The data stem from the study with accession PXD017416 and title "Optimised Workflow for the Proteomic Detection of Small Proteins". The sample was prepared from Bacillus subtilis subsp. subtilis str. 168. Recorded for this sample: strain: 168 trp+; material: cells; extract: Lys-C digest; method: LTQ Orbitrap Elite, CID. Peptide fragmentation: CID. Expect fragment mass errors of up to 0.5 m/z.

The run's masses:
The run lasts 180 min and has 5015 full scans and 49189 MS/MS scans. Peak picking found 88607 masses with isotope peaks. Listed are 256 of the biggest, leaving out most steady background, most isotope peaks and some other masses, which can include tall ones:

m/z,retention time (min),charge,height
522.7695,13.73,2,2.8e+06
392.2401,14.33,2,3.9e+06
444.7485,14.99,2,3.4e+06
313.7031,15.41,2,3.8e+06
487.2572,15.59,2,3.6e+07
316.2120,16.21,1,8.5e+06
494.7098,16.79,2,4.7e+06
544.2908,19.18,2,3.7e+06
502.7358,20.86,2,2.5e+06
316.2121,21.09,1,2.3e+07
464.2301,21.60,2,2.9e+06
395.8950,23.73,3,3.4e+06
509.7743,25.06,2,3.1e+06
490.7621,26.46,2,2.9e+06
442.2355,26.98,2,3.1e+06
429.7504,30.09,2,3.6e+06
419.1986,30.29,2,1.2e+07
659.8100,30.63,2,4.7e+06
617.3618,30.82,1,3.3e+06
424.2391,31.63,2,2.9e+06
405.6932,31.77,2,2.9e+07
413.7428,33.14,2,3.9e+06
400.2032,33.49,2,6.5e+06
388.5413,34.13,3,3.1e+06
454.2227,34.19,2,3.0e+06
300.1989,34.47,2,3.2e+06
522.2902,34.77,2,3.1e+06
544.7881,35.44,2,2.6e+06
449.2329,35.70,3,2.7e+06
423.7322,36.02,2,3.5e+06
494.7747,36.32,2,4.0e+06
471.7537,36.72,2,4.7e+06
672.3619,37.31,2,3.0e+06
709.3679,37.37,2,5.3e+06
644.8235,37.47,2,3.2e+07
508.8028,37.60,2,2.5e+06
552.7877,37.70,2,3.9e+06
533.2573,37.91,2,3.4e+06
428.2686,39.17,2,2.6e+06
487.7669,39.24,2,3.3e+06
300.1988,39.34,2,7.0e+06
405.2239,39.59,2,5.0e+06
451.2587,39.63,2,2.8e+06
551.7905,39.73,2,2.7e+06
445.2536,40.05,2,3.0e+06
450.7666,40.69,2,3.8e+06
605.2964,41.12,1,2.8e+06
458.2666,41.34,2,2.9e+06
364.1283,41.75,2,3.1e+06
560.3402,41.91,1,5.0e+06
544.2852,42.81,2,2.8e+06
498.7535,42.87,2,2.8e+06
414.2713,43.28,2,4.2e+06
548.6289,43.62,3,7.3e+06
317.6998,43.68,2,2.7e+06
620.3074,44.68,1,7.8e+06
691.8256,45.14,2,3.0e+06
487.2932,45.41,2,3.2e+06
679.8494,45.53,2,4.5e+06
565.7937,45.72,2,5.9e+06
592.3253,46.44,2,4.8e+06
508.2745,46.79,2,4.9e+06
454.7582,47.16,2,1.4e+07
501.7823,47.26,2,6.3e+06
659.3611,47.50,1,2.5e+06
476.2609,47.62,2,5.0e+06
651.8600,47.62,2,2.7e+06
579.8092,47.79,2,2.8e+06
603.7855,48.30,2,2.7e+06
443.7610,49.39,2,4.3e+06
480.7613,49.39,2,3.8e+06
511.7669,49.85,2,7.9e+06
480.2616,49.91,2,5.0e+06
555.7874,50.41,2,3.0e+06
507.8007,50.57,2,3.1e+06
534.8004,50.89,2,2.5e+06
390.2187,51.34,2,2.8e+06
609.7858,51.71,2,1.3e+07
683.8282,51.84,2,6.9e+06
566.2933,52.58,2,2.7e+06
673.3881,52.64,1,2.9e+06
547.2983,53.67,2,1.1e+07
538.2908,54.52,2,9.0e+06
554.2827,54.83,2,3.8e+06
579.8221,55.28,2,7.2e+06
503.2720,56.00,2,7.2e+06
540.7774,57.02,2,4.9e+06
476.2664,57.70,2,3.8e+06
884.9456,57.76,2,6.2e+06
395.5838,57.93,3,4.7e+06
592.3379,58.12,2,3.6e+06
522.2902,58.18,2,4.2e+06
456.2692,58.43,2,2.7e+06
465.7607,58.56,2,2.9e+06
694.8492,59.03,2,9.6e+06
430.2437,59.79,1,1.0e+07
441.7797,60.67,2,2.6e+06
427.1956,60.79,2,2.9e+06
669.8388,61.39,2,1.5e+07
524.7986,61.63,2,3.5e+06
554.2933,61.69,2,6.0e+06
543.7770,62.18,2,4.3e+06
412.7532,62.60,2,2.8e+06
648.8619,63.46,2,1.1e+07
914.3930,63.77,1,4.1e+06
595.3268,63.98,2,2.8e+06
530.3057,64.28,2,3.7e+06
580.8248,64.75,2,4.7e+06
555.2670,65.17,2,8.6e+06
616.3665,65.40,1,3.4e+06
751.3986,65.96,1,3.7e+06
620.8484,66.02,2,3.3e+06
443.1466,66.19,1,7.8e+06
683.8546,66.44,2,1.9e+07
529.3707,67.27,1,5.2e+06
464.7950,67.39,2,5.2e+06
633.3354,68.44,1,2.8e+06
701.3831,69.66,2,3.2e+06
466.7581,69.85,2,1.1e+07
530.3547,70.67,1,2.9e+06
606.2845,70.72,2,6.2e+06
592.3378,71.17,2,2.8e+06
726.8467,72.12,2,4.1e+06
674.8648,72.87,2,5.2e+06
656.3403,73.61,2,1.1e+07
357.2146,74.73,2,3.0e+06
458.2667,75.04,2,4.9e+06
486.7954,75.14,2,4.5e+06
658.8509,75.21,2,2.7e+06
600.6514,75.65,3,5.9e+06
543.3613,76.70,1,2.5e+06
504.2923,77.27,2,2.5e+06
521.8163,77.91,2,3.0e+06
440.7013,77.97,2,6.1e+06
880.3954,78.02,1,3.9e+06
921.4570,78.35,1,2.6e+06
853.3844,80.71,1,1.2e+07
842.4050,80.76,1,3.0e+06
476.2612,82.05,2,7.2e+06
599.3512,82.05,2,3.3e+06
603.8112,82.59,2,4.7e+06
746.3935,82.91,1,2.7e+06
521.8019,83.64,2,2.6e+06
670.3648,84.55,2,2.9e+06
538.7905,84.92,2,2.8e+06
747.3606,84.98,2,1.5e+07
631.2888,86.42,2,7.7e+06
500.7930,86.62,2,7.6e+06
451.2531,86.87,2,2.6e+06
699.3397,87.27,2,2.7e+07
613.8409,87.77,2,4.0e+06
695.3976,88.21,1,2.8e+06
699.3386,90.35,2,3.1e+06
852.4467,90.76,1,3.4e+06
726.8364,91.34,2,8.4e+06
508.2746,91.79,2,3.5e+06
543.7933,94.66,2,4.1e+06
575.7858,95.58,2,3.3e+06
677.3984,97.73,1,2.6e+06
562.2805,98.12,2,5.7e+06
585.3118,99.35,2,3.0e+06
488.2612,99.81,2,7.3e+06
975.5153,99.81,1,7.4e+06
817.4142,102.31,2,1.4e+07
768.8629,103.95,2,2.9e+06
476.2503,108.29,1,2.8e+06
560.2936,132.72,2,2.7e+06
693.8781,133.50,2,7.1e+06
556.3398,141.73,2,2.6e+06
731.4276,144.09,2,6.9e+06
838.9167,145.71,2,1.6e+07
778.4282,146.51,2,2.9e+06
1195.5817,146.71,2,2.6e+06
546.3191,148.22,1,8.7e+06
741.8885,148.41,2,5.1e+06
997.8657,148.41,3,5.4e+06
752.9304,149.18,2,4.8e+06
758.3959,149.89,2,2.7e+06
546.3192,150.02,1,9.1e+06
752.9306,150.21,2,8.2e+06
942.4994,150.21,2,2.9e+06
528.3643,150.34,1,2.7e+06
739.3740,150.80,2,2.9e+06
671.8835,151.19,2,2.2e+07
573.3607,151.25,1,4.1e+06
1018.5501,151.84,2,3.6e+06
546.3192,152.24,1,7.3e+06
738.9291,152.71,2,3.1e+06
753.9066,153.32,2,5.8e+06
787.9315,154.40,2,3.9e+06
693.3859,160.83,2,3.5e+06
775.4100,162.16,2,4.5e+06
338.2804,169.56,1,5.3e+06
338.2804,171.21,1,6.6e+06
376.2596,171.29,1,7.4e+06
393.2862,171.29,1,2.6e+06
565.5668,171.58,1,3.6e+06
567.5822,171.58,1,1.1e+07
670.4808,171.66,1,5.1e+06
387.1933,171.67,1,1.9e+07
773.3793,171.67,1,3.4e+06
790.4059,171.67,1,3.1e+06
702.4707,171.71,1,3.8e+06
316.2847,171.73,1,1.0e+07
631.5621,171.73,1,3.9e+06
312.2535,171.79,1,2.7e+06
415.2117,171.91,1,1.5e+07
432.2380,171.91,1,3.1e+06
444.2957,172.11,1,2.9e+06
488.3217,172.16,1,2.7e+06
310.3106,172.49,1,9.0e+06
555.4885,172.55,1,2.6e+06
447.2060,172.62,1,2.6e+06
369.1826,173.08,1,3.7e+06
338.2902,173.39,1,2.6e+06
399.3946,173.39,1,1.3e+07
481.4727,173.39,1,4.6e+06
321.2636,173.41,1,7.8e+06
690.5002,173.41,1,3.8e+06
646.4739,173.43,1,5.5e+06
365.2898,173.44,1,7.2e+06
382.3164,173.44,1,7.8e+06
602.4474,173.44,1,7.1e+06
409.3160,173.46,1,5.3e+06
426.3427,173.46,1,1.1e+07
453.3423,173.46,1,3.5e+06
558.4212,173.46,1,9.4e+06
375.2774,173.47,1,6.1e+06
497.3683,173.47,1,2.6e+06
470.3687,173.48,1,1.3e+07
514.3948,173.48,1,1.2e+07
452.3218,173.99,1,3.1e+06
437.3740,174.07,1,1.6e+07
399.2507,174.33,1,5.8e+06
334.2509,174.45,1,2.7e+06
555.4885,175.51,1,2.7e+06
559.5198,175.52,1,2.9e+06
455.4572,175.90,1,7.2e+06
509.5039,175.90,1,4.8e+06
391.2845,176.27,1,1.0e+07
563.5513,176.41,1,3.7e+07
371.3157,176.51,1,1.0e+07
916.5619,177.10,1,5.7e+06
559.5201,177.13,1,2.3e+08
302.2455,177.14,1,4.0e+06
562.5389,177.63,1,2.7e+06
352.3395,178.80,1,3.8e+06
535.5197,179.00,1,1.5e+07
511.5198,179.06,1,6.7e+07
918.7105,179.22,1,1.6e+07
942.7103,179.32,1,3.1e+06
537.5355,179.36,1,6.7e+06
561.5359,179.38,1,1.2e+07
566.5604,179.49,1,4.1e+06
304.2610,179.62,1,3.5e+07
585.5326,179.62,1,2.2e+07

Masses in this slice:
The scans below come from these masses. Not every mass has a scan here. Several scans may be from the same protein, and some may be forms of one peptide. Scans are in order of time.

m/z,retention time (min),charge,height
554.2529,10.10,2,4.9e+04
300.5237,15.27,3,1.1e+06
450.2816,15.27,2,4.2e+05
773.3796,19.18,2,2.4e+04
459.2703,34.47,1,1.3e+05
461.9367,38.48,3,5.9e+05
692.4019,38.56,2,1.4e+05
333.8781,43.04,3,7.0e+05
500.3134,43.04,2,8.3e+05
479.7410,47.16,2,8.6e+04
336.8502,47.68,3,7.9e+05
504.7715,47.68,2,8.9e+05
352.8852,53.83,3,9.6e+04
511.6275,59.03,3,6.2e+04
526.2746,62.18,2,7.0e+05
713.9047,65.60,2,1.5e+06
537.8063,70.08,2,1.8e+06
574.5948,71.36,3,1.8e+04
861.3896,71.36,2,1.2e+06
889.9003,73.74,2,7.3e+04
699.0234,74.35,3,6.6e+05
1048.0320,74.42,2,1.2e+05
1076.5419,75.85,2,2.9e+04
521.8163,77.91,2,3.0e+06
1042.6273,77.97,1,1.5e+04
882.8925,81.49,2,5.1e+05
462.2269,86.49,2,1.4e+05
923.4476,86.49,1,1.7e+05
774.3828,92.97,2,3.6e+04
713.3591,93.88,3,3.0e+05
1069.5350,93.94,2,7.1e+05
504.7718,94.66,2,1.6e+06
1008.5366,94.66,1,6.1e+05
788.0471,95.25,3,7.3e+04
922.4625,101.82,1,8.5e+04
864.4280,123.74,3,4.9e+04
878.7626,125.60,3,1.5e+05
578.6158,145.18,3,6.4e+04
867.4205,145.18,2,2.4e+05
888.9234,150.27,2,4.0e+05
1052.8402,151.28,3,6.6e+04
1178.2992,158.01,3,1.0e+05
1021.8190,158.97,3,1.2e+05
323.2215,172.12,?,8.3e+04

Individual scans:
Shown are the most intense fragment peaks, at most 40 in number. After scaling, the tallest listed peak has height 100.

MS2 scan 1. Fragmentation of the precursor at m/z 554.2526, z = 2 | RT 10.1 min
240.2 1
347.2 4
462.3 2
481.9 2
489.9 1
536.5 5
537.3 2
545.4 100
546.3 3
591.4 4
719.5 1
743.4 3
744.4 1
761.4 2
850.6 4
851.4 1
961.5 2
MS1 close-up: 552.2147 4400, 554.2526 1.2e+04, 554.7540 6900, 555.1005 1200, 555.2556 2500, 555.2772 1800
Ranking: {"EQMKEDAEK": "99%"}
Protein: Trigger factor (tig, P80698)
Matched peaks: b2-H2O (240.2) | y3 (347.2) | parent-H2O++ (545.4) | y5 (591.4) | b6-H2O (743.4) | b6 (761.4) | y7 (850.6) | y7 isotope (851.4)

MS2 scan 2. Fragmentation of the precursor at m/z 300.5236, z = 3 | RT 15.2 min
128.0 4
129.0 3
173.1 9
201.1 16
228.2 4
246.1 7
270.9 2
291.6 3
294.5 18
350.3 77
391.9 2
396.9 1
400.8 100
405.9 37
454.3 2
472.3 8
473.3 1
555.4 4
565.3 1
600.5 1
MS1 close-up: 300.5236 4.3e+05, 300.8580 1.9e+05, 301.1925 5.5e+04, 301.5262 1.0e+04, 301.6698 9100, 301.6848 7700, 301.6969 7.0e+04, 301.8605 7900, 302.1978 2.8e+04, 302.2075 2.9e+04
Ranking: {"VTVKPEVK": "99%"}
Protein: Trigger factor (tig, P80698)
Matched peaks: a2 (173.1) | b2 (201.1) | y2 (246.1) | y5-H2O++ (291.6) | parent-H2O+++ (294.5) | y6++ (350.3) | y7-H2O++ (391.9) | y7++ (400.8) | y4-H2O (454.3) | y4 (472.3) | y4 isotope (473.3) | y5 (600.5)

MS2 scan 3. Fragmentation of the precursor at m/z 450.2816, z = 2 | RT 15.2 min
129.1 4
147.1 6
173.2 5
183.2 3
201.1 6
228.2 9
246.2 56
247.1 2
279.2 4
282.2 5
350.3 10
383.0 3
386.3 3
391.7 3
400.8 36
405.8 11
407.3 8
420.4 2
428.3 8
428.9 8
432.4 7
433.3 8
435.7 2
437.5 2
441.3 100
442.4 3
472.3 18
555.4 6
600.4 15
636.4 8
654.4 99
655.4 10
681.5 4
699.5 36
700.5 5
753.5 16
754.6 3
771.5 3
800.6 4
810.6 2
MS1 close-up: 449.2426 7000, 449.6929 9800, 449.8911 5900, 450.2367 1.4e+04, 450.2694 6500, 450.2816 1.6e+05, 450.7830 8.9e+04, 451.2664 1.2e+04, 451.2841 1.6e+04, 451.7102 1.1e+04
Same neutral mass as scan 2, in a different charge state and at about the same time. Recurring here: scan 2's b2, y2, y4, y5, y6++ and y7++.
Ranking: {"VTVKPEVK": "99%"}
Protein: Trigger factor (tig, P80698)
Matched peaks: y1-H2O (129.1) | y1 (147.1) | a2 (173.2) | b2-H2O (183.2) | b2 (201.1) | y2-H2O (228.2) | y2 (246.2) | b3-H2O (282.2) | y6++ (350.3) | y7++ (400.8) | b4 (428.3) | parent-H2O++ (441.3) | y4 (472.3) | y5 (600.4) | b6-H2O (636.4) | b6 (654.4) | b6 isotope (655.4) | y6-H2O (681.5) | y6 (699.5) | y6 isotope (700.5) | b7 (753.5) | b7 isotope (754.6) | y7 (800.6)

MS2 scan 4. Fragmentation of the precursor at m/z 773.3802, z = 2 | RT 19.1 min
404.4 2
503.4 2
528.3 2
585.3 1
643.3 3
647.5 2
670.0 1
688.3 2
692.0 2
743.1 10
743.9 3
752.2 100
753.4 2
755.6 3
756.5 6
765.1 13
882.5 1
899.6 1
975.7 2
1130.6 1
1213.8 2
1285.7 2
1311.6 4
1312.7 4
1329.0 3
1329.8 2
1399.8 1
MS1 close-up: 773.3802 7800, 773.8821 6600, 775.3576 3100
Ranking: {"RLEEAK(+43.01)ENEADAK": "65%", "(+43.01)-RLEEAKENEADAK": "25%"}
The site of the modification is ambiguous.
Protein: Trigger factor (tig, P80698)
Matched peaks under the best match: y4 (404.4) | b4 (528.3) | y6 (647.5) | b7-NH3 (882.5) | b7 (899.6) | y10-NH3 (1130.6) | b10 (1213.8) | b11-NH3 (1311.6) | b12 (1399.8)

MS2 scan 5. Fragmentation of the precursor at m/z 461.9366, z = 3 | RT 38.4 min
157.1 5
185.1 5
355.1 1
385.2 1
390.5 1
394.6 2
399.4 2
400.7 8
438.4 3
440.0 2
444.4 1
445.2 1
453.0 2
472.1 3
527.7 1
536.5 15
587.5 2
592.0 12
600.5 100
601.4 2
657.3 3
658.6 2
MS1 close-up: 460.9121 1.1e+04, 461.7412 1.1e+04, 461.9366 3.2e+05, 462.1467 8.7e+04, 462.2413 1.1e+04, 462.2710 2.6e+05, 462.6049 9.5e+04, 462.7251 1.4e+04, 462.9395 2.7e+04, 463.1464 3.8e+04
Ranking: {"ALQERQAELVVK": "99%"}
Protein: Trigger factor (tig, P80698)
Matched peaks: b2 (185.1) | y10+++ (400.7) | y11+++ (438.4) | y8++ (472.1) | y9++ (536.5) | y5 (587.5) | y10++ (600.5) | y11++ (657.3) | y6 (658.6)

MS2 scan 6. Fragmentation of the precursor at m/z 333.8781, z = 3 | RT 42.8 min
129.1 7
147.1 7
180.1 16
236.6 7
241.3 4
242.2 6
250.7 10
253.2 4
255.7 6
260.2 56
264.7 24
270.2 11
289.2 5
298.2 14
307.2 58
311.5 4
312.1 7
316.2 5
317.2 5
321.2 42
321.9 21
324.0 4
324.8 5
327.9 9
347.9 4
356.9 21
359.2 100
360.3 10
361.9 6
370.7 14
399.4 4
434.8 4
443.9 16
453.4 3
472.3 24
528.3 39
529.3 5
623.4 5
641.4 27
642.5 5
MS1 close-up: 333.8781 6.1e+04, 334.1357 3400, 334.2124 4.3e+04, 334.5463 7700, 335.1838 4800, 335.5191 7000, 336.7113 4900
Ranking: {"LREELVLK": "99%"}
Protein: Trigger factor (tig, P80698)
Matched peaks: y1-H2O (129.1) | y1 (147.1) | y3++ (180.1) | y4++ (236.6) | b2-NH3 (253.2) | b4-H2O++ (255.7) | y2 (260.2) | b4++ (264.7) | b2 (270.2) | b5++ (321.2) | parent-H2O+++ (327.9) | y6-H2O++ (356.9) | y3 (359.2) | y3 isotope (360.3) | b6++ (370.7) | y7++ (443.9) | y4 (472.3) | b4 (528.3) | b4 isotope (529.3) | b5-H2O (623.4) | b5 (641.4) | b5 isotope (642.5)

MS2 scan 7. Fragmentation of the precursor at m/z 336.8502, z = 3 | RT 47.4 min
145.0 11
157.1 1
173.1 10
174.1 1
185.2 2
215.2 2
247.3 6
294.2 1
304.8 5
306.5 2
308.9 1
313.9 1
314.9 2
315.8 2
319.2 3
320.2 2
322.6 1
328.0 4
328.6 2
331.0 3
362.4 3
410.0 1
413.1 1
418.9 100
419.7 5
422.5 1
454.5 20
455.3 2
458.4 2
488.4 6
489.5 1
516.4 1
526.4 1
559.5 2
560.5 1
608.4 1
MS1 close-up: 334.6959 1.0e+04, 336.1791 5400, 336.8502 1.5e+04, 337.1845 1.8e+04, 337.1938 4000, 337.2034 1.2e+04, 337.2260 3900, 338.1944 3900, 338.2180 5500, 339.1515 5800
Ranking: {"TALDDAFKK": "99%"}
Protein: Trigger factor (tig, P80698)
Matched peaks: a2 (145.0) | b2 (173.1) | y4++ (247.3) | y5++ (304.8) | parent-H2O+++ (331.0) | y6++ (362.4) | y7++ (418.9) | y8++ (454.5)

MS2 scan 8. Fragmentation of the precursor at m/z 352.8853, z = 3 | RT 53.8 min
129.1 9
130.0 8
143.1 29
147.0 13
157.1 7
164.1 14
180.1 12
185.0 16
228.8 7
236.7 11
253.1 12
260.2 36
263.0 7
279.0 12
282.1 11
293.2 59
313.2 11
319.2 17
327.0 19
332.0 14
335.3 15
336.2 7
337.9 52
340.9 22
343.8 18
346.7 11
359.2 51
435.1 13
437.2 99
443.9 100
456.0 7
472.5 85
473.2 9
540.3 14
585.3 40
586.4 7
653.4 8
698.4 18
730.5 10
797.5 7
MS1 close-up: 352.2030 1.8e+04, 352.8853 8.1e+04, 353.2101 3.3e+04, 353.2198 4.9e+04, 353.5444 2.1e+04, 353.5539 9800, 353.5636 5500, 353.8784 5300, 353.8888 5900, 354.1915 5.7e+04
Against scan 6, the neutral mass is about 57.02 Da heavier. Recurring here: scan 6's y1, y2, y3, y3++, y4++ and y7++. Shifted by that mass, divided by the ion's charge: that scan's b4 to 585.3, b4++ to 293.2, b5 to 698.4.
Ranking: {"(+57.02)-LREELVLK": "85%"}
Protein: Trigger factor (tig, P80698)
Matched peaks: y1-H2O (129.1) | a1 (143.1) | y1 (147.0) | b2++ (164.1) | y3++ (180.1) | b3++ (228.8) | y4++ (236.7) | y2 (260.2) | b4++ (293.2) | y3 (359.2) | y7++ (443.9) | b4 (585.3) | b4 isotope (586.4) | b5 (698.4) | y6 (730.5) | b6 (797.5)

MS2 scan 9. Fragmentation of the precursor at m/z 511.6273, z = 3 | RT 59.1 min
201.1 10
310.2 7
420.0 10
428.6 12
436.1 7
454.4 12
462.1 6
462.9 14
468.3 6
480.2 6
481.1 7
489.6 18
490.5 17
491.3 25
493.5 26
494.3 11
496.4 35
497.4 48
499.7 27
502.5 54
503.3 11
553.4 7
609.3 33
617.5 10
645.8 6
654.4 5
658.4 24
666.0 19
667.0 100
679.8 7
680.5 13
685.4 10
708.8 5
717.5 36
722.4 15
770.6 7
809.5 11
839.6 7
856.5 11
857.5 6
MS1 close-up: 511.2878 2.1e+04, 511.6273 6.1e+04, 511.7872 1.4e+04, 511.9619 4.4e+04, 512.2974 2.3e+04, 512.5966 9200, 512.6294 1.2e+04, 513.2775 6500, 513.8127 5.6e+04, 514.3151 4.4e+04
Against scan 2, this peptide measures about 633.31 Da heavier. Shared peaks include scan 2's b2. Shifted by that mass, divided by the ion's charge: that scan's y6++ to 667.0 (y11++ here), y7++ to 717.5 (y12++ here).
Ranking: {"VTVKPEVK(+43.01)LGEYK": "85%"}
Protein: Trigger factor (tig, P80698)
Matched peaks: b2 (201.1) | y2 (310.2) | b4 (428.6) | b8++ (462.9) | y4 (496.4) | a5 (497.4) | y9++ (553.4) | y5 (609.3) | y10++ (617.5) | b6 (654.4) | y11++ (667.0) | b12-NH3++ or b12-H2O++ (685.4) | y12++ (717.5)

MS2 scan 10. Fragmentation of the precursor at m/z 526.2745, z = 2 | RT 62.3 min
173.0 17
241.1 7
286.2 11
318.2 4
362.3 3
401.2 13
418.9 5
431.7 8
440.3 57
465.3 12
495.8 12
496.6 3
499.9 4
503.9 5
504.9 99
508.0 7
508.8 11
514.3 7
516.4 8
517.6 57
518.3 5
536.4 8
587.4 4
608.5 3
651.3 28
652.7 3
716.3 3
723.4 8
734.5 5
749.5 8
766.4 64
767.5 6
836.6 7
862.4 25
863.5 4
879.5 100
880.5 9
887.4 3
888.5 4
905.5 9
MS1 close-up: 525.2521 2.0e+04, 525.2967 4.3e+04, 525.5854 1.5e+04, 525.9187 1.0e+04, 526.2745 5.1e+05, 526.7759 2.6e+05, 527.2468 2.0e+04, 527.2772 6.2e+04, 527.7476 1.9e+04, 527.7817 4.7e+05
Ranking: {"TALDDAFK(+43.01)K": "90%"}
Protein: Trigger factor (tig, P80698)
Matched peaks: b2 (173.0) | b3 (286.2) | y2 (318.2) | b4 (401.2) | y7++ (440.3) | y3 (465.3) | b5 (516.4) | parent-H2O++ (517.6) | y4 (536.4) | b6 (587.4) | y5 (651.3) | b7-H2O (716.3) | b7 (734.5) | y6 (766.4) | y6 isotope (767.5) | y7-NH3 (862.4) | y7-NH3 isotope (863.5) | y7 (879.5) | y7 isotope (880.5) | b8-H2O (887.4) | b8-NH3 (888.5) | b8 (905.5)

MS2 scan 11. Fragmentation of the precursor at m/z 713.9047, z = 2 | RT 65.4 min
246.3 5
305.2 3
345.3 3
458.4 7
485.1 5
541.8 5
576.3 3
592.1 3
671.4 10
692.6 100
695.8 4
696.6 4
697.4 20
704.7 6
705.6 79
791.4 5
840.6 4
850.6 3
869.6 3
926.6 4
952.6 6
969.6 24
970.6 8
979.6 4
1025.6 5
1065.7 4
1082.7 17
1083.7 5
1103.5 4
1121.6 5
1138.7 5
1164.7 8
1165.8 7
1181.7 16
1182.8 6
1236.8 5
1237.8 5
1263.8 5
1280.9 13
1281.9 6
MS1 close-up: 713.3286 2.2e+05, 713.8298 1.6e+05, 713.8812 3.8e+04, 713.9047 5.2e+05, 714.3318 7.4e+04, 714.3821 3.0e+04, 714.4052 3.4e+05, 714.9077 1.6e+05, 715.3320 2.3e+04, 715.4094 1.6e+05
Ranking: {"(+43.01)-ALQERQAELVVK": "85%"}
Protein: Trigger factor (tig, P80698)
Matched peaks: y2 (246.3) | y3 (345.3) | y4 (458.4) | b9++ (541.8) | b7 (840.6) | b8-NH3 (952.6) | b8 (969.6) | b8 isotope (970.6) | b9-NH3 (1065.7) | b9 (1082.7) | b9 isotope (1083.7) | b10-NH3 (1164.7) | b10 (1181.7) | b11-NH3 (1263.8) | b11 (1280.9) | b11 isotope (1281.9)

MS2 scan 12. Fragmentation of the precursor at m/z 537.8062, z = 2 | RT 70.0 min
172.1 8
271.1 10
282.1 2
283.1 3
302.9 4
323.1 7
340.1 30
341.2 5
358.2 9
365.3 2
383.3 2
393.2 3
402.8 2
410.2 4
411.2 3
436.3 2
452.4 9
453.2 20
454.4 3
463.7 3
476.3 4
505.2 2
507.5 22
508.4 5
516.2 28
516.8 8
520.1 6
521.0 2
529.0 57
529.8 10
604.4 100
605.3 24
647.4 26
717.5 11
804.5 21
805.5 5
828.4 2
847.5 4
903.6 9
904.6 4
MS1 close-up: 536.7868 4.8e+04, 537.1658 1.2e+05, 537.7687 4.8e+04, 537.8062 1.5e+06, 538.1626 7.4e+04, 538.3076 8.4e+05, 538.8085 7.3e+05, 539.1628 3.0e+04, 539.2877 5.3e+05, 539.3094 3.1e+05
Ranking: {"(+43.01)-QVSIPGFRK": "90%"}
Protein: Trigger factor (tig, P80698)
Matched peaks: b1 (172.1) | b2 (271.1) | y5++ (302.9) | b3-H2O (340.1) | b3 (358.2) | y7++ (402.8) | y8++ (452.4) | b4-H2O (453.2) | y4 (507.5) | y4 isotope (508.4) | parent-H2O++ (529.0) | y5 (604.4) | y5 isotope (605.3) | y6 (717.5) | y7 (804.5) | y7 isotope (805.5) | y8 (903.6) | y8 isotope (904.6)

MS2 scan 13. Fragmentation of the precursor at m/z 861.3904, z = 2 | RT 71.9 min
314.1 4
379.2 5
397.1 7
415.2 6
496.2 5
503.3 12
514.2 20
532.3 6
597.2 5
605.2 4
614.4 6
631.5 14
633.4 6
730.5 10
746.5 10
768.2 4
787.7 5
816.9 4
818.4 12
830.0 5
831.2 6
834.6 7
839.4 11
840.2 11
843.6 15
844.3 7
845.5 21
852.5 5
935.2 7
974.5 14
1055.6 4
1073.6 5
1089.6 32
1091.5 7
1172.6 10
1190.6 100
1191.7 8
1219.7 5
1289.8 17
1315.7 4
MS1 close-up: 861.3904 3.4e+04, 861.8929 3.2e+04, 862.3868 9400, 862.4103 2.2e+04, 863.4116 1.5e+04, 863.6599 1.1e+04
Ranking: {"DDTTVTDEDVQNELK": "99%"}
Protein: Trigger factor (tig, P80698)
Matched peaks: b3-H2O (314.1) | b4-H2O (415.2) | y4 (503.3) | b5-H2O (514.2) | b5 (532.3) | y5-NH3 (614.4) | y5 (631.5) | b6 (633.4) | y6 (730.5) | y13++ (746.5) | y7 (845.5) | parent-H2O++ (852.5) | y8 (974.5) | b10-H2O (1073.6) | y9 (1089.6) | b10 (1091.5) | y10-H2O (1172.6) | y10 (1190.6) | y10 isotope (1191.7) | b11 (1219.7) | y11 (1289.8) | b12-H2O (1315.7)

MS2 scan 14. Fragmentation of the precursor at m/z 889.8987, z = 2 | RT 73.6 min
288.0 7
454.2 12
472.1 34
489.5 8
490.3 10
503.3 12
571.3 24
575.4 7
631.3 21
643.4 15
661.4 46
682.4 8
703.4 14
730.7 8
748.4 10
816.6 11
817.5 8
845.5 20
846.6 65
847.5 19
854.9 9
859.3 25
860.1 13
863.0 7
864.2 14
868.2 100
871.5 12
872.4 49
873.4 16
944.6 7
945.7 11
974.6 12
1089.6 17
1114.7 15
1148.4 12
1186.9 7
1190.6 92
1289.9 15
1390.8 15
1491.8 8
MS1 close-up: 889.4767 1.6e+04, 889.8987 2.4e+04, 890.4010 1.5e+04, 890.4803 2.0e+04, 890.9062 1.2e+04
Compared with scan 13, the neutral mass is about 57.02 Da heavier. The peaks in common include scan 13's y4, y5, y7, y8, y9, y10 and y11. Shifted by that mass: that scan's b10 to 1148.4.
Ranking: {"(+57.02)-DDTTVTDEDVQNELK": "75%"}
Protein: Trigger factor (tig, P80698), if the peptide is right
Matched peaks: b2 (288.0) | b4-H2O (472.1) | b4 (490.3) | y4 (503.3) | b5-H2O (571.3) | y5 (631.3) | y7 (845.5) | y8 (974.6) | y9 (1089.6) | b10 (1148.4) | y10 (1190.6) | y11 (1289.9) | y12 (1390.8) | y13 (1491.8)

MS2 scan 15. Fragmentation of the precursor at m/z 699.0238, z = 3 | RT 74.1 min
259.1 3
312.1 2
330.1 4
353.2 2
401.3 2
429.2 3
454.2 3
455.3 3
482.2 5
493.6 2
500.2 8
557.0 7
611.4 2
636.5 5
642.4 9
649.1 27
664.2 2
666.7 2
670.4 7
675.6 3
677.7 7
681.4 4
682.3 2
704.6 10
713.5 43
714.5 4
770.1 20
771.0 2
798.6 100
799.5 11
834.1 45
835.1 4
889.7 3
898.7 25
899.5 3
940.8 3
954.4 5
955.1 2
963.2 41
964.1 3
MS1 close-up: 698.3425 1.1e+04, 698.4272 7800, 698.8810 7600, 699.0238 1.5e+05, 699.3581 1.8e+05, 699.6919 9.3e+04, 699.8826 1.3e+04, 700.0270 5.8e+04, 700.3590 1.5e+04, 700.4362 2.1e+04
Ranking: {"AVEEAGIEPVDRPEIDVEK": "99%"}
Protein: Trigger factor (tig, P80698)
Matched peaks: y2-NH3 (259.1) | b4 (429.2) | b5-H2O (482.2) | b5 (500.2) | y17+++ or a7 (642.4) | y11++ (649.1) | b7 (670.4) | y12-H2O++ (704.6) | y12++ (713.5) | y13++ (770.1) | y14++ (798.6) | y15++ (834.1) | y16++ (898.7) | y17++ (963.2)

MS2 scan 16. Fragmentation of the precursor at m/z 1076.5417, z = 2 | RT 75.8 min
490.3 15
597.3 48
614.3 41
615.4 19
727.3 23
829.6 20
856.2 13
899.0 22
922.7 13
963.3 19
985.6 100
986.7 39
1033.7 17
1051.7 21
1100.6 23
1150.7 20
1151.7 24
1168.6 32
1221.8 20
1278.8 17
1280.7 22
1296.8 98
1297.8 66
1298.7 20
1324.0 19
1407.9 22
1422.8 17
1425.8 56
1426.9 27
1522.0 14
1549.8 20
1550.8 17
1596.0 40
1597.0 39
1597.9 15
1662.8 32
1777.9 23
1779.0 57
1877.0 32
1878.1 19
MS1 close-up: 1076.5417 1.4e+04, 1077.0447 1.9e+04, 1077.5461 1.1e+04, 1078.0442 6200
Compared with scan 15, the neutral mass is about 57.02 Da heavier. Shared peaks include scan 15's y16++ and y17++. Shifted by that mass: that scan's b7 to 727.3.
Ranking: {"(+57.02)-AVEEAGIEPVDRPEIDVEK": "65%"}
Protein: Trigger factor (tig, P80698), if the peptide is right
Matched peaks: y4 (490.3) | b6 (614.3) | b6 isotope (615.4) | b7 (727.3) | y7 (829.6) | y16++ (899.0) | y17++ (963.3) | y8 (985.6) | y8 isotope (986.7) | y9 (1100.6) | y11-H2O (1278.8) | y11 (1296.8) | y11 isotope (1297.8) | y12 (1425.8) | y12 isotope (1426.9) | b14 (1549.8) | b14 isotope (1550.8) | y14 (1596.0) | y14 isotope (1597.0) | b15 (1662.8) | b16 (1777.9) | y16-NH3 (1779.0) | b17 (1877.0) | b17 isotope (1878.1)

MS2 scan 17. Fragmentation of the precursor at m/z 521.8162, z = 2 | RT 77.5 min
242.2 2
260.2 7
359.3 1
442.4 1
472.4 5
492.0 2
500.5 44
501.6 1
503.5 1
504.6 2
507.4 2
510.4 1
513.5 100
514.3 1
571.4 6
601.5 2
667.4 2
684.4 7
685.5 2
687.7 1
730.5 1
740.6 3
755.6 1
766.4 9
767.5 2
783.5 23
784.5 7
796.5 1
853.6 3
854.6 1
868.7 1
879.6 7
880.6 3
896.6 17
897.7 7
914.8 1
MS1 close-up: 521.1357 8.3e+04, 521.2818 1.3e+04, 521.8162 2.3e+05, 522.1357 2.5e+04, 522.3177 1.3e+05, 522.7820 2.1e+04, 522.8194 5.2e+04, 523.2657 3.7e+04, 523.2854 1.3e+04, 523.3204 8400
Against scan 8, this peptide measures about 14.02 Da lighter. The peaks in common include that scan's y2 and y3. Shifted by that mass: scan 8's b4 to 571.4, b5 to 684.4, b6 to 783.5.
Ranking: {"(+43.01)-LREELVLK": "85%"}
Protein: Trigger factor (tig, P80698)
Matched peaks: y2 (260.2) | y3 (359.3) | y4 (472.4) | b4 (571.4) | b5-NH3 (667.4) | b5 (684.4) | b5 isotope (685.5) | b6-NH3 (766.4) | b6-NH3 isotope (767.5) | b6 (783.5) | b6 isotope (784.5) | b7-NH3 (879.6) | b7-NH3 isotope (880.6) | b7 (896.6) | b7 isotope (897.7)

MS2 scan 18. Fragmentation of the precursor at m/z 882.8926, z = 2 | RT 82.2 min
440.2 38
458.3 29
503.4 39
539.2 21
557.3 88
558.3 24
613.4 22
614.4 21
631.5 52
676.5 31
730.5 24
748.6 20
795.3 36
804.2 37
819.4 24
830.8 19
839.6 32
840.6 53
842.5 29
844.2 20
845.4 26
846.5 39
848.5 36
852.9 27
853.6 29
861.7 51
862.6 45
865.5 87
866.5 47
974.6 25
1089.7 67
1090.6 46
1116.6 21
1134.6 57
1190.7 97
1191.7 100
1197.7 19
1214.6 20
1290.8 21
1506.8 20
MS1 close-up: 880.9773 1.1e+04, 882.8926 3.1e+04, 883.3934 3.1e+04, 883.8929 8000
Relative to scan 13, the neutral mass is about 43.00 Da heavier. The peaks in common include that scan's y4, y5, y6, y7, y8, y9 and y10. Moved by the same mass: that scan's b6 to 676.5, b10 to 1134.6.
Ranking: {"(+43.01)-DDTTVTDEDVQNELK": "70%"}
Protein: Trigger factor (tig, P80698), if the peptide is right
Matched peaks: b4-H2O (458.3) | y4 (503.4) | b5-H2O (557.3) | b5-H2O isotope (558.3) | y5-H2O (613.4) | y5 (631.5) | b6 (676.5) | y6 (730.5) | y14++ (804.2) | y7 (845.4) | y8 (974.6) | y9 (1089.7) | y9 isotope (1090.6) | b10-H2O (1116.6) | b10 (1134.6) | y10 (1190.7)

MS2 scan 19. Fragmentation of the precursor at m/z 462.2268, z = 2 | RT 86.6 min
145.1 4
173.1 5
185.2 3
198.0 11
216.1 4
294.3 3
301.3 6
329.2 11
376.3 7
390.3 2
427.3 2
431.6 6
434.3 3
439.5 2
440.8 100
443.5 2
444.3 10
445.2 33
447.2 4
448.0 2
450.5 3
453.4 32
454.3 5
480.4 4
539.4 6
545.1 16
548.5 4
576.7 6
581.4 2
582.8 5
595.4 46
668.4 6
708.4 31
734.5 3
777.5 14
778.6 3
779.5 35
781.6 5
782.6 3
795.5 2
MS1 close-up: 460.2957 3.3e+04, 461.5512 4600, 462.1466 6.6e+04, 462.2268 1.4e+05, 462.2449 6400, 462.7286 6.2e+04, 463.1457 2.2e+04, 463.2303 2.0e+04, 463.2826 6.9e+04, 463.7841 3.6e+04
Ranking: {"(+43.01)-TALDDAFK": "85%"}
Protein: Trigger factor (tig, P80698)
Matched peaks: b1 (145.1) | b2-H2O (198.0) | b2 (216.1) | y2 (294.3) | a3 (301.3) | b3 (329.2) | y7++ (390.3) | b4 (444.3) | parent-H2O++ (453.4) | y4 (480.4) | y5 (595.4) | y6 (708.4) | b7 (777.5) | b7 isotope (778.6) | y7 (779.5)

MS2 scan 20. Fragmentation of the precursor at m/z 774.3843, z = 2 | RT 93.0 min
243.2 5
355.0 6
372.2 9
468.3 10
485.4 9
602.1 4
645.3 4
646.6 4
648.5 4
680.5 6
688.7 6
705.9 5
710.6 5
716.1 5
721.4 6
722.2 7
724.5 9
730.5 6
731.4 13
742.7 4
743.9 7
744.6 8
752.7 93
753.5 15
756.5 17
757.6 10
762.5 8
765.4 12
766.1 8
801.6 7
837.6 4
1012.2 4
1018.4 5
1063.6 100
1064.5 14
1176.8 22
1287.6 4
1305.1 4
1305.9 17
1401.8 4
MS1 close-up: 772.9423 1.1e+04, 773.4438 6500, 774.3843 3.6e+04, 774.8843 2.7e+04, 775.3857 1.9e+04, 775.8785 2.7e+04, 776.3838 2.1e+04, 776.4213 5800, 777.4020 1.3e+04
Ranking: {"AK(+43.01)ELPELDDEFAK": "55%", "(+43.01)-AKELPELDDEFAK": "35%"}
The site of the modification is ambiguous.
Protein: Trigger factor (tig, P80698)
Matched peaks under the best match: b2 (243.2) | b3 (372.2) | b4-NH3 (468.3) | b4 (485.4) | y6 (724.5) | parent-H2O++ (765.4) | y7 (837.6) | y9 (1063.6) | y9 isotope (1064.5) | y10 (1176.8) | y11 (1305.9) | b12 (1401.8)

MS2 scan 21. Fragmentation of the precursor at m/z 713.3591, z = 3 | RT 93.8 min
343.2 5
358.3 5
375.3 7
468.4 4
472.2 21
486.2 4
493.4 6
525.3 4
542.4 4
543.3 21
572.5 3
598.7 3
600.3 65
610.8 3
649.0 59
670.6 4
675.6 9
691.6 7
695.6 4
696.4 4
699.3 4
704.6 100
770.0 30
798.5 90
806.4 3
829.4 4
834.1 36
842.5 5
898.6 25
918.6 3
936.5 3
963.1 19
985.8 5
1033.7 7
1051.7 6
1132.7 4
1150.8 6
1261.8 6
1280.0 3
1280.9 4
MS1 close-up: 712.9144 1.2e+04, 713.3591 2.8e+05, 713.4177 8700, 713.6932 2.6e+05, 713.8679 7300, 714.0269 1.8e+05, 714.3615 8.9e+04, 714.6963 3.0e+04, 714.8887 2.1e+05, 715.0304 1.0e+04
Relative to scan 15, the neutral mass is about 43.01 Da heavier. The peaks in common include scan 15's y11++, y13++, y14++, y15++, y16++ and y17++. Shifted by that mass: scan 15's b4 to 472.2, b5 to 543.3.
Ranking: {"(+43.01)-AVEEAGIEPVDRPEIDVEK": "90%"}
Protein: Trigger factor (tig, P80698)
Matched peaks: b3 (343.2) | y3 (375.3) | b4 (472.2) | y8++ (493.4) | b5-H2O (525.3) | b5 (543.3) | b6 (600.3) | y11++ (649.0) | y18+++ (675.6) | y13++ (770.0) | y14++ (798.5) | y7 (829.4) | y15++ (834.1) | b8 (842.5) | y16++ (898.6) | y17++ (963.1)

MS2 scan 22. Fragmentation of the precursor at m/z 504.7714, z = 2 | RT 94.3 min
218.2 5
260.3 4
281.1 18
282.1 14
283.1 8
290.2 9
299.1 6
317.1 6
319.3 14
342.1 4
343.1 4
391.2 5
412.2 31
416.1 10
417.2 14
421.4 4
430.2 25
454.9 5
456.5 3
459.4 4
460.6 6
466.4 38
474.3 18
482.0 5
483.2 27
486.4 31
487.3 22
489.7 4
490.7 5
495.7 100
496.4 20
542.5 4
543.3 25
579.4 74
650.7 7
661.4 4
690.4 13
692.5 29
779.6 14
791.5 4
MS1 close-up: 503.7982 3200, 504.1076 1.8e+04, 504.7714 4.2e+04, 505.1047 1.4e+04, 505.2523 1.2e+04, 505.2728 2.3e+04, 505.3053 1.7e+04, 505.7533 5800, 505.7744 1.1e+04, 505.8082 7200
Ranking: {"(+43.01)-GESLIFTAK": "90%"}
Protein: Trigger factor (tig, P80698)
Matched peaks: y2 (218.2) | y5++ (290.2) | b3-H2O (299.1) | b3 (317.1) | y3 (319.3) | b4-H2O (412.2) | b4 (430.2) | y8++ (454.9) | y4 (466.4) | parent-H2O++ (495.7) | b5 (543.3) | y5 (579.4) | b6 (690.4) | y6 (692.5) | y7 (779.6) | b7 (791.5)

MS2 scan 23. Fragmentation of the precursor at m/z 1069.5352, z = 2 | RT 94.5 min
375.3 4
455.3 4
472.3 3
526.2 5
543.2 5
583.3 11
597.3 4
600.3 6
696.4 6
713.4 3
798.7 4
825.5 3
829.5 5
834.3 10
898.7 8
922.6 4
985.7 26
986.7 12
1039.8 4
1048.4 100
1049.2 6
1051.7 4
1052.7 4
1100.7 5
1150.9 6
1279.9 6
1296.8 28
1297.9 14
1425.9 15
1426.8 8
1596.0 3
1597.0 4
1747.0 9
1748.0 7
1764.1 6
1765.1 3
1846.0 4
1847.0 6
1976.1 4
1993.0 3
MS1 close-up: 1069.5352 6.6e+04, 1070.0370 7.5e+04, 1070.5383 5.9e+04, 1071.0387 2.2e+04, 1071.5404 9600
Same neutral mass as scan 21, at another charge. Recurring here: scan 21's y3, y7, y14++, y15++ and y16++.
Ranking: {"(+43.01)-AVEEAGIEPVDRPEIDVEK": "75%"}
Protein: Trigger factor (tig, P80698), if the peptide is right
Matched peaks: y3 (375.3) | b4-NH3 (455.3) | b6-NH3 (583.3) | b7 (713.4) | y14++ (798.7) | y7 (829.5) | y15++ (834.3) | y16++ (898.7) | b9-NH3 (922.6) | y8 (985.7) | y8 isotope (986.7) | y9 (1100.7) | y11-NH3 (1279.9) | y11 (1296.8) | y11 isotope (1297.9) | y12 (1425.9) | y12 isotope (1426.8) | y14 (1596.0) | y14 isotope (1597.0) | b16-NH3 (1747.0) | b16-NH3 isotope (1748.0) | b16 (1764.1) | b16 isotope (1765.1) | b17-NH3 (1846.0) | b17-NH3 isotope (1847.0)

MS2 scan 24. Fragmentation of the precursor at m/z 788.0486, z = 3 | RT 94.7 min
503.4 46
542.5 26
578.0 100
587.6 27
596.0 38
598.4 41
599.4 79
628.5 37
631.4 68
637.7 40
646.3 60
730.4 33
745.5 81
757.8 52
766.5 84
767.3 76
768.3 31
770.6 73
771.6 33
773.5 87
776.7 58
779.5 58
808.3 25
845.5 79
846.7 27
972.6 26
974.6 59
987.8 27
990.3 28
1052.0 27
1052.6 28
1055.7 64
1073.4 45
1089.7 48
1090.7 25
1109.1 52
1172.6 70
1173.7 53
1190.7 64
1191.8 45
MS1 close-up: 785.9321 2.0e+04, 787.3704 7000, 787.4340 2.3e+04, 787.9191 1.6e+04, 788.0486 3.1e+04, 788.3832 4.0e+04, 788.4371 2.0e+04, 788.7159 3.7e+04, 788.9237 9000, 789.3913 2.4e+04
Ranking: {"(+43.01)-GLGIEKDDTTVTDEDVQNELK": "45%", "GLGIEK(+43.01)DDTTVTDEDVQNELK": "20%"}
The site of the modification is ambiguous.
Protein: Trigger factor (tig, P80698), if the peptide is right
Matched peaks under the best match: y4 (503.4) | y10++ (596.0) | y5 (631.4) | b12++ (637.7) | y6 (730.4) | b15-H2O++ or b15-NH3++ (808.3) | y7 (845.5) | y7 isotope (846.7) | b9 (972.6) | y8 (974.6) | b18++ (987.8) | y17++ (990.3) | b19++ (1052.0) | y9 (1089.7) | y9 isotope (1090.7) | b11 (1172.6) | b11 isotope (1173.7) | y10 (1190.7) | y10 isotope (1191.8)

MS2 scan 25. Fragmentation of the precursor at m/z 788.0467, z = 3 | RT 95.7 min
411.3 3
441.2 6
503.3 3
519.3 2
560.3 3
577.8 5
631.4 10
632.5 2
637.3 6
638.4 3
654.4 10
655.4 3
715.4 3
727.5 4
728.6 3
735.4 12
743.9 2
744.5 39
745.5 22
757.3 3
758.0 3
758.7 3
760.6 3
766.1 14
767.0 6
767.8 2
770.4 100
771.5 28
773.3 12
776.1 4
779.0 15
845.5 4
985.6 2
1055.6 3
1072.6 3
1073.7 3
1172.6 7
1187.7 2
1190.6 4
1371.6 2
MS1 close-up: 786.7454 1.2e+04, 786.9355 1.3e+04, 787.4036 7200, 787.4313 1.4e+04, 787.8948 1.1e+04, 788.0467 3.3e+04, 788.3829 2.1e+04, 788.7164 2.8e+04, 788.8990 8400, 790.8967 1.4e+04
Ranking: {"(+43.01)-GLGIEKDDTTVTDEDVQNELK": "25%", "GLGIEK(+43.01)DDTTVTDEDVQNELK": "5%"}
The site of the modification is ambiguous.
Protein: Trigger factor (tig, P80698), if the peptide is right
Matched peaks under the best match: y4 (503.3) | b11-H2O++ (577.8) | y5 (631.4) | y5 isotope (632.5) | y17-H2O+++ (654.4) | y7 (845.5) | b10-H2O (1055.6) | b11 (1172.6) | y10 (1190.6) | b13-NH3 (1371.6)

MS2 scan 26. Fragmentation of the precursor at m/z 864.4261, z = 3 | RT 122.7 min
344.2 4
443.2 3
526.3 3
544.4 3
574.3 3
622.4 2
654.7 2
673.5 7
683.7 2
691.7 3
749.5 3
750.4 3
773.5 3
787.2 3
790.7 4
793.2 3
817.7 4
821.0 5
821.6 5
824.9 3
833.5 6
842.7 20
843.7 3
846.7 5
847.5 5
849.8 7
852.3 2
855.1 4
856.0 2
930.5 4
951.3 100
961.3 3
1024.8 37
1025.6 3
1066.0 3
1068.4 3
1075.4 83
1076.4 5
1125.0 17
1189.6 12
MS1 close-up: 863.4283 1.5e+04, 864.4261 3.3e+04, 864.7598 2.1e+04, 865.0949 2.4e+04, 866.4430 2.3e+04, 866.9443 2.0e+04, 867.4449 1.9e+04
Ranking: {"DVEVTFPEEYHAEDLAGKPAVFK": "90%"}
Protein: Trigger factor (tig, P80698)
Matched peaks: b3 (344.2) | b4 (443.2) | b5-H2O (526.3) | y14++ (773.5) | y9 (930.5) | y17++ (951.3) | y18++ (1024.8) | y19++ (1075.4) | y20++ (1125.0) | y21++ (1189.6)

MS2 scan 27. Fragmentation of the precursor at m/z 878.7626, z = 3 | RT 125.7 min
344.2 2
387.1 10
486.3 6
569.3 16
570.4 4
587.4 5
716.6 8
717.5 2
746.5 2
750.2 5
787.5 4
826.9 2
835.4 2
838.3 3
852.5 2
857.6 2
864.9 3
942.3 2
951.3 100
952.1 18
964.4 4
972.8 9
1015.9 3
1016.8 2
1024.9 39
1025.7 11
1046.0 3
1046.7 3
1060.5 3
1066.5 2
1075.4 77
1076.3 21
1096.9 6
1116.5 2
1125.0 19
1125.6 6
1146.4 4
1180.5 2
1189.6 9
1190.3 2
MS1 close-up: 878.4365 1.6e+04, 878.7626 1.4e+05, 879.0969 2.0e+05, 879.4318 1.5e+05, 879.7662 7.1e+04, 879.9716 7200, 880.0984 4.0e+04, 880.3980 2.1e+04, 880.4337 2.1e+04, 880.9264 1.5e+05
Ranking: {"(+43.01)-DVEVTFPEEYHAEDLAGKPAVFK": "35%"}
Protein: Trigger factor (tig, P80698), if the peptide is right
Matched peaks: b3 (387.1) | b4 (486.3) | b5-H2O (569.3) | b5-H2O isotope (570.4) | b5 (587.4) | y7 (746.5) | y20+++ (750.2) | y15++ (838.3) | y17++ (951.3) | y18++ (1024.9) | y19++ (1075.4) | y20++ (1125.0) | y21++ (1189.6)

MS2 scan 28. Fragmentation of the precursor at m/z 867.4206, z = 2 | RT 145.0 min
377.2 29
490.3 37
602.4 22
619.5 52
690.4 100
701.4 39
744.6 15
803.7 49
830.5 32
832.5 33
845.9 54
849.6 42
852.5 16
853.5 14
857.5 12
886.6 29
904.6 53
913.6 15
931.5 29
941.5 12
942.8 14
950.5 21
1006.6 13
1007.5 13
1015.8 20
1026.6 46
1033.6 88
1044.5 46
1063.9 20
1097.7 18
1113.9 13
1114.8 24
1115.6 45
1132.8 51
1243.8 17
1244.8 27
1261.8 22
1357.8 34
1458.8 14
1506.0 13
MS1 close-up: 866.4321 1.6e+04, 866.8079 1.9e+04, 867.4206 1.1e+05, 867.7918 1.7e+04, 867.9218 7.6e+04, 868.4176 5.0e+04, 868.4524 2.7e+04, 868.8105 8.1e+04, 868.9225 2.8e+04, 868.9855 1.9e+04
Ranking: {"DIDEEVETLAELTEK": "99%"}
Protein: Trigger factor (tig, P80698)
Matched peaks: y3 (377.2) | y4 (490.3) | b5 (602.4) | y5 (619.5) | y6 (690.4) | b6 (701.4) | y13-H2O++ (744.6) | y7 (803.7) | b7 (830.5) | y8-H2O (886.6) | y8 (904.6) | b8-H2O (913.6) | b8 (931.5) | b9-H2O (1026.6) | y9 (1033.6) | b9 (1044.5) | b10-H2O (1097.7) | y10-H2O (1114.8) | b10 (1115.6) | y10 (1132.8) | y11-H2O (1243.8) | b11 (1244.8) | y11 (1261.8) | b12 (1357.8) | b13 (1458.8) | y13 (1506.0)

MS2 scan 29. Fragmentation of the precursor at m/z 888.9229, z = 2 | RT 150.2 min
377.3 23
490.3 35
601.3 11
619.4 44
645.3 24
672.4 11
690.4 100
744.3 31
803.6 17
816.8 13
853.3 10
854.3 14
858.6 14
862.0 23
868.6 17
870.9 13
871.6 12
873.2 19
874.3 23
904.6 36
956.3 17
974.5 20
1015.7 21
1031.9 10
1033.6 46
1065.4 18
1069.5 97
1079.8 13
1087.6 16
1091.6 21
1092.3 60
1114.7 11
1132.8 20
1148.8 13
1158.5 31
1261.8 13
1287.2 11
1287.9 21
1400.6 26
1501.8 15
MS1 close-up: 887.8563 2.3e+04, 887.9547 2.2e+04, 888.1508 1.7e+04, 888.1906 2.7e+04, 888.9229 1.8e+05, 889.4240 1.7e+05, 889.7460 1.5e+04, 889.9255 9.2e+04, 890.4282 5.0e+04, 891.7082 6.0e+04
Against scan 28, this peptide measures about 43.00 Da heavier. The peaks in common include that scan's y4, y5, y6, y7, y8, y9, y10 and y11. Shifted by that mass: that scan's b5 to 645.3, b6 to 744.3, b8 to 974.5, b9 to 1087.6, b10 to 1158.5.
Ranking: {"(+43.01)-DIDEEVETLAELTEK": "85%"}
Protein: Trigger factor (tig, P80698)
Matched peaks: y3 (377.3) | y4 (490.3) | y5-H2O (601.3) | y5 (619.4) | b5 (645.3) | y6-H2O (672.4) | y6 (690.4) | b6 (744.3) | y7 (803.6) | y8 (904.6) | b8-H2O (956.3) | b8 (974.5) | y9 (1033.6) | b9-H2O (1069.5) | b9 (1087.6) | y10-H2O (1114.7) | y10 (1132.8) | b10 (1158.5) | y11 (1261.8) | b12 (1400.6) | b13 (1501.8)

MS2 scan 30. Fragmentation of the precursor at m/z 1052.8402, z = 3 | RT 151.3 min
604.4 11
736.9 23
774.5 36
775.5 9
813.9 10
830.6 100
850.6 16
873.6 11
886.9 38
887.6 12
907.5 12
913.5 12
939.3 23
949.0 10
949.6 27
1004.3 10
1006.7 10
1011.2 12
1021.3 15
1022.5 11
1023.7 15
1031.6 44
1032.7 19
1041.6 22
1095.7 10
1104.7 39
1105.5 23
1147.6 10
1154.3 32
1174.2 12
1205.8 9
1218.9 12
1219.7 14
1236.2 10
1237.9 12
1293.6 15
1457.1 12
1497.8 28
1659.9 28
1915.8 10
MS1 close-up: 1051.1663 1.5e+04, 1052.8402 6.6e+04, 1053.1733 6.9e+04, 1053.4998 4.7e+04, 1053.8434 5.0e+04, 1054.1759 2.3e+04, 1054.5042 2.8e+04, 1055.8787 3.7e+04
Ranking: {"(+43.01)-AENYSLEVGSGSFIPGFEDQLVGLEAGAEK": "40%"}
Protein: Trigger factor (tig, P80698), if the peptide is right
Matched peaks: y6 (604.4) | y8 (774.5) | y8 isotope (775.5) | y16++ (830.6) | b7 (850.6) | y9 (873.6) | y17++ (886.9) | b8 (949.6) | y19++ (1004.3) | b9 (1006.7) | y20-H2O++ (1023.7) | y22-H2O++ (1095.7) | y22++ (1104.7) | y23++ (1154.3) | y24++ (1218.9) | b12-H2O (1219.7) | b12 (1237.9) | b14 (1497.8) | y16 (1659.9)

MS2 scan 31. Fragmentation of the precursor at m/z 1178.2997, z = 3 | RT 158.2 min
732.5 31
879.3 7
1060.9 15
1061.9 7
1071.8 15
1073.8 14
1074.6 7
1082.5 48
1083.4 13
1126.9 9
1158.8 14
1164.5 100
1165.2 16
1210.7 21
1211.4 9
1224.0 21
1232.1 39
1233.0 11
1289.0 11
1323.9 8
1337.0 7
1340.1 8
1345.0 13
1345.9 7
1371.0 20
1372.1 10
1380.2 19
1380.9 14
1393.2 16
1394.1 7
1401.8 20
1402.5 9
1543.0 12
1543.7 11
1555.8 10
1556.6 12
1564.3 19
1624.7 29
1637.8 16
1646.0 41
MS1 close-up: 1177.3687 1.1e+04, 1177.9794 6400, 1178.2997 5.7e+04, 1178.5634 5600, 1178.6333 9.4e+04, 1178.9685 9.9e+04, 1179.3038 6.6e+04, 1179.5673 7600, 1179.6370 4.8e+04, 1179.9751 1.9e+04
Ranking: {"(+43.01)-IPRGLFEQRFGVEALYQDALDILLPVEYPK": "30%"}
Protein: Trigger factor (tig, P80698), if the peptide is right
Matched peaks: y6 (732.5) | b15++ (879.3) | y9 (1071.8) | b18++ (1082.5) | b20-H2O++ (1165.2) | b21++ (1232.1) | b23++ (1345.0) | y12 (1371.0) | y12 isotope (1372.1) | b27++ (1564.3)

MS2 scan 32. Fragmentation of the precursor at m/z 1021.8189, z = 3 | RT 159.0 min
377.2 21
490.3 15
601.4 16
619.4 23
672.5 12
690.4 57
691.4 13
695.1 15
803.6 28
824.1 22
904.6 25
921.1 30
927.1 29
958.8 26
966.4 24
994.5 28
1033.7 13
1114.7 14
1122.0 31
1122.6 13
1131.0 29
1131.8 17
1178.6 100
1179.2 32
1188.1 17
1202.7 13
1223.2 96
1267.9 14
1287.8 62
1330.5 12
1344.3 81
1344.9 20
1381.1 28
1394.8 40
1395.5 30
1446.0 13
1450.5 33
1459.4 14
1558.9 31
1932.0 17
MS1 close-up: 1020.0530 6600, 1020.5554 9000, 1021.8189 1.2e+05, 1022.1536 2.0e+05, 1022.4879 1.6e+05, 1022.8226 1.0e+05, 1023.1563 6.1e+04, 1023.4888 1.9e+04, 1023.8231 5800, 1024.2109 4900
Compared with scan 29, the neutral mass is about 1286.60 Da heavier. Recurring here: that scan's y3, y4, y5, y6, y7, y8 and y9. Moved by the same mass: that scan's b5 to 1932.0 (b16 here).
Ranking: {"ELPELDDEFAK(+43.01)DIDEEVETLAELTEK": "55%", "(+43.01)-ELPELDDEFAKDIDEEVETLAELTEK": "20%"}
The site of the modification is ambiguous.
Protein: Trigger factor (tig, P80698), if the peptide is right
Matched peaks under the best match: y3 (377.2) | y4 (490.3) | y5-H2O (601.4) | y5 (619.4) | y6-H2O (672.5) | y6 (690.4) | y6 isotope (691.4) | y7 (803.6) | y8 (904.6) | b16++ (966.4) | y9 (1033.7) | y10-H2O (1114.7) | b19-H2O++ (1122.0) | b19++ (1131.0) | b20-H2O++ (1178.6) | b21++ (1223.2) | b22++ (1287.8) | b23++ (1344.3) | b24++ (1394.8) | b25-H2O++ (1450.5) | b25++ (1459.4) | b13 (1558.9) | b16 (1932.0)

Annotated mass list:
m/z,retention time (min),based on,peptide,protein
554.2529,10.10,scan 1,EQMKEDAEK,tig
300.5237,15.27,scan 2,VTVKPEVK,tig
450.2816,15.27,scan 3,VTVKPEVK,tig
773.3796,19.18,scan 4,RLEEAK(+43.01)ENEADAK (site uncertain),tig
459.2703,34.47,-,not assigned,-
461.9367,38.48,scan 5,ALQERQAELVVK,tig
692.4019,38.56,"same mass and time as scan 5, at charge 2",ALQERQAELVVK,tig
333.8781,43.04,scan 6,LREELVLK,tig
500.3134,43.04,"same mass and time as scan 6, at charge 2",LREELVLK,tig
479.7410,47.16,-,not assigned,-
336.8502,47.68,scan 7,TALDDAFKK,tig
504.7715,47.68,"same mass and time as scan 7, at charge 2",TALDDAFKK,tig
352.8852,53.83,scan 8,(+57.02)-LREELVLK,tig
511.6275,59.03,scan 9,VTVKPEVK(+43.01)LGEYK,tig
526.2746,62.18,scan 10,TALDDAFK(+43.01)K,tig
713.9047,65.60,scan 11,(+43.01)-ALQERQAELVVK,tig
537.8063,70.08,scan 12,(+43.01)-QVSIPGFRK,tig
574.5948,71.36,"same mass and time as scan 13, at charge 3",DDTTVTDEDVQNELK,tig
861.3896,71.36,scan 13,DDTTVTDEDVQNELK,tig
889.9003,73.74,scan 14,(+57.02)-DDTTVTDEDVQNELK (uncertain),"tig, if the peptide is right"
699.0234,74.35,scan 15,AVEEAGIEPVDRPEIDVEK,tig
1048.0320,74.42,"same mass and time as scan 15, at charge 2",AVEEAGIEPVDRPEIDVEK,tig
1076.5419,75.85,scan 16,(+57.02)-AVEEAGIEPVDRPEIDVEK (uncertain),"tig, if the peptide is right"
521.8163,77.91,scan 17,(+43.01)-LREELVLK,tig
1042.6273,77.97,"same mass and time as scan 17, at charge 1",(+43.01)-LREELVLK,tig
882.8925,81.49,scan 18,(+43.01)-DDTTVTDEDVQNELK (uncertain),"tig, if the peptide is right"
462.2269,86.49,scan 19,(+43.01)-TALDDAFK,tig
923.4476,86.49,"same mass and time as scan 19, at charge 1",(+43.01)-TALDDAFK,tig
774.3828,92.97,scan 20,AK(+43.01)ELPELDDEFAK (site uncertain),tig
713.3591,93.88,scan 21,(+43.01)-AVEEAGIEPVDRPEIDVEK,tig
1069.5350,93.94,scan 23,(+43.01)-AVEEAGIEPVDRPEIDVEK (uncertain),"tig, if the peptide is right"
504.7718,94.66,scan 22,(+43.01)-GESLIFTAK,tig
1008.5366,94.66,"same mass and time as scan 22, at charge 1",(+43.01)-GESLIFTAK,tig
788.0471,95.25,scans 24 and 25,(+43.01)-GLGIEKDDTTVTDEDVQNELK (only a guess),"tig, if the peptide is right"
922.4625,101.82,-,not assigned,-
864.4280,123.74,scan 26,DVEVTFPEEYHAEDLAGKPAVFK,tig
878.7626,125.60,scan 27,(+43.01)-DVEVTFPEEYHAEDLAGKPAVFK (only a guess),"tig, if the peptide is right"
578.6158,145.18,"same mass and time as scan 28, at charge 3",DIDEEVETLAELTEK,tig
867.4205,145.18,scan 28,DIDEEVETLAELTEK,tig
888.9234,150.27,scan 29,(+43.01)-DIDEEVETLAELTEK,tig
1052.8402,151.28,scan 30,(+43.01)-AENYSLEVGSGSFIPGFEDQLVGLEAGAEK (only a guess),"tig, if the peptide is right"
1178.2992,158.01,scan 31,(+43.01)-IPRGLFEQRFGVEALYQDALDILLPVEYPK (only a guess),"tig, if the peptide is right"
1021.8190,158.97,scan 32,ELPELDDEFAK(+43.01)DIDEEVETLAELTEK (uncertain),"tig, if the peptide is right"
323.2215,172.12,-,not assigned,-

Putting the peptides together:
- Scans 1, 2, 3, 4, 5, 6, 7, 8, 9, 10, 11, 12, 13, 15, 17, 19, 20, 21, 22, 26, 28 and 29: 15 peptides of Trigger factor (tig, P80698). These scans cover residues 26-34, 38-46, 79-97, 101-122, 129-155, 214-236, 244-271, 275-295 and 347-355 of its 424 residues. Scans 14, 16, 18, 23, 24, 25, 27, 30, 31 and 32 may belong here too.